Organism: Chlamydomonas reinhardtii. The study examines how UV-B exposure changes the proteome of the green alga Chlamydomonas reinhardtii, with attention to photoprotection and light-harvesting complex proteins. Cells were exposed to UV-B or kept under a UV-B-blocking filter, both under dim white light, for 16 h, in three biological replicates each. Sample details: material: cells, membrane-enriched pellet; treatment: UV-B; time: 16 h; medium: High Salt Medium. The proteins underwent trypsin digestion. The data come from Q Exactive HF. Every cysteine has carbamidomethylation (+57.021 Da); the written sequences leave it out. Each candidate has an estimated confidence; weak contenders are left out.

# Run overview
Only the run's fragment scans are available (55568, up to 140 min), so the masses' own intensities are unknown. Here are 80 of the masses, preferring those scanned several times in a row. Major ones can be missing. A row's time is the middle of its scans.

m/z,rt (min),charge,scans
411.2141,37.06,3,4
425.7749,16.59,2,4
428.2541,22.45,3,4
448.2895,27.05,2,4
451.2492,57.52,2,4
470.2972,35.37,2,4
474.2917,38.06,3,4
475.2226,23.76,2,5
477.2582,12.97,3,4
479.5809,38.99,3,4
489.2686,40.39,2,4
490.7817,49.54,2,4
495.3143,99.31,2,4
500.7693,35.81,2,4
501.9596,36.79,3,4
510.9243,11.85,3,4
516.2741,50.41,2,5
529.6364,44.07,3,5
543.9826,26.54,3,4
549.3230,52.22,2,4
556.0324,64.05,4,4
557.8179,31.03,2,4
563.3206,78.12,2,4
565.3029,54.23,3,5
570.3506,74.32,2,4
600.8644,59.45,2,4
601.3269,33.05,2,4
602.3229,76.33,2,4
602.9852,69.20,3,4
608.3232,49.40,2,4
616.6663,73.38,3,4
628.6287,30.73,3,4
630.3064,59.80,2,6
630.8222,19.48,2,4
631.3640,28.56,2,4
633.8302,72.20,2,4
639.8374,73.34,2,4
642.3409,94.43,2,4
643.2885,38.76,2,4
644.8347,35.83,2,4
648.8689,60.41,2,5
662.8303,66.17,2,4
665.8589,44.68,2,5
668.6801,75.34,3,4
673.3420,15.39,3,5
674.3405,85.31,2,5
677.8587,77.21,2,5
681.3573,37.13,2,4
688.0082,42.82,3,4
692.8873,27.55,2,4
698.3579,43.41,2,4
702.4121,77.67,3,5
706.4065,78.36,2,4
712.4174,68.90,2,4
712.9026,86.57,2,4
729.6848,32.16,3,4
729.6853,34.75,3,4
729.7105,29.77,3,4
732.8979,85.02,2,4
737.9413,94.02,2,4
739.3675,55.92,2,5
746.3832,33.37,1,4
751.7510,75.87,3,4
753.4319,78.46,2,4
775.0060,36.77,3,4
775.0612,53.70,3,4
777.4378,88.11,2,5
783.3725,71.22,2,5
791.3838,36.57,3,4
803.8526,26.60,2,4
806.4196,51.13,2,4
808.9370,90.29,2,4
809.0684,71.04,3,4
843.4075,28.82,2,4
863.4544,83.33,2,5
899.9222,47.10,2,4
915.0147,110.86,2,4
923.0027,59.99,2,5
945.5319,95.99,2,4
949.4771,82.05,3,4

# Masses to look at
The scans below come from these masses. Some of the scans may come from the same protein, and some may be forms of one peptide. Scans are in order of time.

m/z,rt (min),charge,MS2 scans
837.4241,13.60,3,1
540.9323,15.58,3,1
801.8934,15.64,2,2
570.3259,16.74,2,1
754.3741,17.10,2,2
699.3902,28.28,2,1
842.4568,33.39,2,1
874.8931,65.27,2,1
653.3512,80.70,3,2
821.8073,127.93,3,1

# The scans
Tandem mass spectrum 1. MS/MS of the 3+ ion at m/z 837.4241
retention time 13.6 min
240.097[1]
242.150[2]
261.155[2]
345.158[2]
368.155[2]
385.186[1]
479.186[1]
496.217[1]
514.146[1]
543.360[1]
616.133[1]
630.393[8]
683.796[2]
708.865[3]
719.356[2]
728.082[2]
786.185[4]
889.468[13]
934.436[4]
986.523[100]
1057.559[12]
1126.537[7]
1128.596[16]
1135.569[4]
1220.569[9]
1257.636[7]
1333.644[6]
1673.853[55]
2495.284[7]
Leading candidate: LQQQQQQQDKEAAPGSDSGVVLR (90%)
Protein: Uncharacterized protein (CHLRE_03g143847v5, A8J389)
Peak labels: {"b2": 242.150, "y5": 543.360, "y6": 630.393, "y9": 889.468, "y10": 986.523, "y11": 1057.559, "y21-NH3²⁺": 1126.537, "y12": 1128.596, "y13": 1257.636}

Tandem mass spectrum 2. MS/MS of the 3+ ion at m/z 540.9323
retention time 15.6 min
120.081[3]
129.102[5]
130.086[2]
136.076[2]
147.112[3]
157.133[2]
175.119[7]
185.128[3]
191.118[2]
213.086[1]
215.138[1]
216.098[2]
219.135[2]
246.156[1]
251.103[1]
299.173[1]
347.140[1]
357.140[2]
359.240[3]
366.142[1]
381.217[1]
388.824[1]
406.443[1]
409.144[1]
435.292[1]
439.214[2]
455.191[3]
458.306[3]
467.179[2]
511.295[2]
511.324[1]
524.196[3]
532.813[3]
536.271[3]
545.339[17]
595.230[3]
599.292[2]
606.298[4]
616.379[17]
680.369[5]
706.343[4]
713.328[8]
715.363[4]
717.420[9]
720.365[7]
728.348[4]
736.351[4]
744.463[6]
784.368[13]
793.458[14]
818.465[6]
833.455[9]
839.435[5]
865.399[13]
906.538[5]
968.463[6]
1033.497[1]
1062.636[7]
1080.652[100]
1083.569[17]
Leading candidate: TNDAAGDGTTTASVLAR (99%)
Protein: RuBisCO large subunit-binding protein subunit alpha, chloroplastic (Q42694)
Peak labels: {"y1": 175.119, "b2": 216.098, "y2": 246.156, "y3": 359.240, "b5-H2O": 455.191, "y4": 458.306, "y5": 545.339, "y6": 616.379, "y7": 717.420, "y8": 818.465}

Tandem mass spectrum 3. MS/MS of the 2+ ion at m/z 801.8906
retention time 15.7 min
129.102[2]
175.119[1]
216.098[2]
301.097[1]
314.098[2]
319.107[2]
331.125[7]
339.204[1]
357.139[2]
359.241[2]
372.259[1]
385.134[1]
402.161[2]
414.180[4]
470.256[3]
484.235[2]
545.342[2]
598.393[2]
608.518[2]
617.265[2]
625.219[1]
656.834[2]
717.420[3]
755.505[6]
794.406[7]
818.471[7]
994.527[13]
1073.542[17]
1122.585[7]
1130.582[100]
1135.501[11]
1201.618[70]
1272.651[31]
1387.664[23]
Compared with scan 2, the neutral mass is about 18.01 Da lighter. Shared peaks include scan 2's b2, y1, y3, y5, y7 and y8.
Leading candidate: TNDAAGD[Dehydrated]GTTTASVLAR (70%); alternatively TNDAAGDGT[Dehydrated]TTASVLAR (15%)
The site of the modification is ambiguous.
Protein: RuBisCO large subunit-binding protein subunit alpha, chloroplastic (Q42694)
Peak labels under the best match: {"y1": 175.119, "b2": 216.098, "b3-NH3": 314.098, "b3": 331.125, "internal-D[Dehydrated]GTT": 357.139, "y3": 359.241, "b4-NH3": 385.134, "b4": 402.161, "y5": 545.342, "y7": 717.420, "y8": 818.471, "y12": 1130.582, "y13": 1201.618, "y14": 1272.651, "y15": 1387.664}

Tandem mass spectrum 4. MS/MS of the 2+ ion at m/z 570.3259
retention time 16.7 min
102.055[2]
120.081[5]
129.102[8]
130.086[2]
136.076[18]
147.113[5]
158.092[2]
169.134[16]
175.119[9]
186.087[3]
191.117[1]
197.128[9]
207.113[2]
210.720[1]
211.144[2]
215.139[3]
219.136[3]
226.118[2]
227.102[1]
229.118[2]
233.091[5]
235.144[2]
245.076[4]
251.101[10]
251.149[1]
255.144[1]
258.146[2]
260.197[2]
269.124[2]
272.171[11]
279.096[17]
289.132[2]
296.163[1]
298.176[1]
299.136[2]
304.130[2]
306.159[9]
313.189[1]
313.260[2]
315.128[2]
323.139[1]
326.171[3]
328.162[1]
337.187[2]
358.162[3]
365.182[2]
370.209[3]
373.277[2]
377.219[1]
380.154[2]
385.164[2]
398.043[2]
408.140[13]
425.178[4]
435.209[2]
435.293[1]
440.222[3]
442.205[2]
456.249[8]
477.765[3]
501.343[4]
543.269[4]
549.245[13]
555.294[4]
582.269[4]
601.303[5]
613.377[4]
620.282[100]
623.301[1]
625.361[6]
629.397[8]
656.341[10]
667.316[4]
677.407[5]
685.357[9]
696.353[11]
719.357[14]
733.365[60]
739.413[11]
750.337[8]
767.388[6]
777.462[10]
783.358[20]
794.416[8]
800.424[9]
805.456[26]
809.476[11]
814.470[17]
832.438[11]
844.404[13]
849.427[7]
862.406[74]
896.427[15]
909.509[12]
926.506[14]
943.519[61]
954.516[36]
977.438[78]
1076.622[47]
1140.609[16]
Leading candidate: PVENAGAQLIK (90%)
Protein: RuBisCO large subunit-binding protein subunit alpha, chloroplastic (Q42694)
Peak labels: {"Imm-E": 102.055, "y1-H2O": 129.102, "y1-NH3": 130.086, "y1": 147.113, "a2": 169.134, "b2": 197.128, "y2": 260.197, "a3": 298.176, "b3": 326.171, "y3": 373.277, "y4": 501.343, "y6": 629.397, "b8-NH3": 750.337, "y8": 814.470, "y9": 943.519}

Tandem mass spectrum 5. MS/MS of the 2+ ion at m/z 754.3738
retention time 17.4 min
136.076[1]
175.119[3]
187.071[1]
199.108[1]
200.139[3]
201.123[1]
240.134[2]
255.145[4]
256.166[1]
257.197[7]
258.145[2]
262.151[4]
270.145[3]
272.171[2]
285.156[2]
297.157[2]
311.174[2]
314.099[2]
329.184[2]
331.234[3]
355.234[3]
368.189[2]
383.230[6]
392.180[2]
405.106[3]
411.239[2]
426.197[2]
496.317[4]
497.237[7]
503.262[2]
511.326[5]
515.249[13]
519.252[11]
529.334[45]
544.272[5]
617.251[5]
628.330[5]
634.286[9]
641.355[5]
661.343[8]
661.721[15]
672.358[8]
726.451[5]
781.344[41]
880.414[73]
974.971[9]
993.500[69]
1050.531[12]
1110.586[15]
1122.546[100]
Leading candidate: ADAKEIVFDQESR (99%)
Protein: RuBisCO large subunit-binding protein subunit alpha, chloroplastic (Q42694)
Peak labels: {"y1": 175.119, "b2": 187.071, "internal-AK": 200.139, "internal-KE-H2O": 240.134, "internal-KE": 258.145, "y2": 262.151, "internal-AKE-H2O": 311.174, "internal-AKE": 329.184, "b4-H2O": 368.189, "b5-H2O": 497.237, "b5": 515.249, "y4": 519.252, "y5-NH3": 617.251, "b6": 628.330, "y5": 634.286, "y11²⁺": 661.343, "y6": 781.344, "y7": 880.414, "y8": 993.500, "y9": 1122.546}

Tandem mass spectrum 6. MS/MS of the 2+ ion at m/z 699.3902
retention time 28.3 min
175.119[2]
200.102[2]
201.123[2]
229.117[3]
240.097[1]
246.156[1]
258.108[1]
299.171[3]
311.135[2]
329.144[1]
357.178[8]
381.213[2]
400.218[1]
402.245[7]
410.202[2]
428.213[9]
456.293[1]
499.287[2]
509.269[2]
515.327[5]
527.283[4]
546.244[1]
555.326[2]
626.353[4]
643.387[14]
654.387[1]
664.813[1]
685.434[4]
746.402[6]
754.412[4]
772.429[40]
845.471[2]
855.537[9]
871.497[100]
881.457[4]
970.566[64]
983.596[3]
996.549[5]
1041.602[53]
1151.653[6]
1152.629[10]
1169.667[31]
Leading candidate: VEQAVVEQLGVAR (99%)
Protein: RuBisCO large subunit-binding protein subunit alpha, chloroplastic (Q42694)
Peak labels: {"y1": 175.119, "internal-QA": 200.102, "a2": 201.123, "b2": 229.117, "internal-EQ-H2O": 240.097, "y2": 246.156, "internal-EQ": 258.108, "internal-QAV": 299.171, "internal-EQA-H2O": 311.135, "internal-EQA": 329.144, "b3": 357.178, "a4": 400.218, "y4": 402.245, "b4-H2O": 410.202, "b4": 428.213, "a5": 499.287, "b5-H2O": 509.269, "y5": 515.327, "b5": 527.283, "b6": 626.353, "y6": 643.387, "y7-H2O": 754.412, "y7": 772.429, "y8": 871.497, "y9": 970.566, "b9": 996.549, "y10": 1041.602, "y11-H2O": 1151.653, "b11": 1152.629, "y11": 1169.667}

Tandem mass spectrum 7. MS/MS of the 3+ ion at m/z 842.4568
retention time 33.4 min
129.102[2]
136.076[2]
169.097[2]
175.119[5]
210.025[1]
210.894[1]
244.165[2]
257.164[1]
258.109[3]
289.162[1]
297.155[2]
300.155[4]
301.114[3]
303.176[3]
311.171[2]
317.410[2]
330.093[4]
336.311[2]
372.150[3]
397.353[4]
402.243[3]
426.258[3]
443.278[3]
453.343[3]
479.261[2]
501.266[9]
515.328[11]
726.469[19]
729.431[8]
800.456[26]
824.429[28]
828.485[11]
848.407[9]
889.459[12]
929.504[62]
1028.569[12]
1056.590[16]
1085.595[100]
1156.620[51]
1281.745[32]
Leading candidate: SLRAPCRLIADNAGVEGEVIVQR via the M+2 peak (90%)
Protein: RuBisCO large subunit-binding protein subunit alpha, chloroplastic (Q42694)
Peak labels: {"internal-AP": 169.097, "y1": 175.119, "internal-IAD": 300.155, "internal-ADN": 301.114, "y2": 303.176, "internal-ADNA": 372.150, "y3": 402.243, "y4": 515.328, "y7": 800.456, "b7-NH3": 824.429, "y8": 929.504, "y9": 1028.569, "y10": 1085.595, "y11": 1156.620}

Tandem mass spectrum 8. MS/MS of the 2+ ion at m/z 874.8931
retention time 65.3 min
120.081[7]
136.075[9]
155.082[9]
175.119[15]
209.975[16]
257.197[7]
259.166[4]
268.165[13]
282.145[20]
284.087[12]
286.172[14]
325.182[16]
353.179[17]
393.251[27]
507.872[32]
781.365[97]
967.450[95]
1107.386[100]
Leading candidate: [Gln->pyro-Glu]-QGLANDAEWSGEDFVK (90%)
Protein: dihydropyrimidine dehydrogenase (NADP(+)) (CHLRE_13g578750v5, A0A2K3D064)
Peak labels: {"Imm-F": 120.081, "b3": 282.145, "b4": 353.179, "y3": 393.251, "y7": 781.365, "y8": 967.450}

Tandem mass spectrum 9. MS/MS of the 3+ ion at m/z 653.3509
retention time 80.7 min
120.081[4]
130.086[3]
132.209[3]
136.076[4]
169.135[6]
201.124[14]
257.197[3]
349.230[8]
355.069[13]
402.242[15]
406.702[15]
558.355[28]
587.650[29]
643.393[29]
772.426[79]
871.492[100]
Relative to scan 6, this peptide measures about 560.27 Da heavier. The peaks in common include that scan's y4, y6, y7 and y8.
Leading candidate: DLGM[Oxidation]KVEQAVVEQLGVAR (60%)
Protein: RuBisCO large subunit-binding protein subunit alpha, chloroplastic (Q42694), if the peptide is right
Peak labels: {"a2": 201.124, "y4": 402.242, "y6": 643.393, "y7": 772.426, "y8": 871.492}

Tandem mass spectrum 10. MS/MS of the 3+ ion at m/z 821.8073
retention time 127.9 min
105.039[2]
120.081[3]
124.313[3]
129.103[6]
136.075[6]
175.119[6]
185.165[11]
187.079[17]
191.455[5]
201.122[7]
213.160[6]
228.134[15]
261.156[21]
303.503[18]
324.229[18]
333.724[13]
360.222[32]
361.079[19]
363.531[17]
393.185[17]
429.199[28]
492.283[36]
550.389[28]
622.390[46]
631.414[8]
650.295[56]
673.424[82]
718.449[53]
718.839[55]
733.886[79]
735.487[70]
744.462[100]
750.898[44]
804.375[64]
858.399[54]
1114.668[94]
Leading candidate: LNAPLLIIAEDVSGEALATLVVNK (90%)
Protein: RuBisCO large subunit-binding protein subunit alpha, chloroplastic (Q42694)
Peak labels: {"y1-H2O": 129.103, "internal-LV-CO": 185.165, "internal-LV": 213.160, "b2": 228.134, "y2": 261.156, "internal-PLL": 324.229, "y3": 360.222, "internal-IAED": 429.199, "b5-NH3": 492.283, "b6": 622.390, "y6": 673.424, "b7-NH3": 718.449, "b7": 735.487, "y7": 744.462}

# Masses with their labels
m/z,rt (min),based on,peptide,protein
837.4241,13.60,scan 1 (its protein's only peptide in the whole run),LQQQQQQQDKEAAPGSDSGVVLR,Uncharacterized protein (A8J389) (rests on one peptide)
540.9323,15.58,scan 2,TNDAAGDGTTTASVLAR,"RuBisCO large subunit-binding protein subunit alpha, chloroplastic (Q42694)"
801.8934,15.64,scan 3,TNDAAGD[Dehydrated]GTTTASVLAR (site uncertain),"RuBisCO large subunit-binding protein subunit alpha, chloroplastic (Q42694)"
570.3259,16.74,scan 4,PVENAGAQLIK,"RuBisCO large subunit-binding protein subunit alpha, chloroplastic (Q42694)"
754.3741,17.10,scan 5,ADAKEIVFDQESR,"RuBisCO large subunit-binding protein subunit alpha, chloroplastic (Q42694)"
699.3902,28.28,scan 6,VEQAVVEQLGVAR,"RuBisCO large subunit-binding protein subunit alpha, chloroplastic (Q42694)"
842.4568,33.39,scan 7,SLRAPCRLIADNAGVEGEVIVQR via the M+2 peak,"RuBisCO large subunit-binding protein subunit alpha, chloroplastic (Q42694)"
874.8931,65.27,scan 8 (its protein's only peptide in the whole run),[Gln->pyro-Glu]-QGLANDAEWSGEDFVK,dihydropyrimidine dehydrogenase (NADP(+)) (A0A2K3D064) (rests on one peptide)
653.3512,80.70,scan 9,DLGM[Oxidation]KVEQAVVEQLGVAR (uncertain),"RuBisCO large subunit-binding protein subunit alpha, chloroplastic (Q42694), if the peptide is right"
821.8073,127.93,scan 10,LNAPLLIIAEDVSGEALATLVVNK,"RuBisCO large subunit-binding protein subunit alpha, chloroplastic (Q42694)"

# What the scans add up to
- Scans 2, 3, 4, 5, 6, 7 and 10: 6 peptides of RuBisCO large subunit-binding protein subunit alpha, chloroplastic (Q42694). These scans cover residues 34-46, 98-108, 114-130, 276-299, 342-354 and 481-503 of its 580 residues. Scan 9 may belong here too.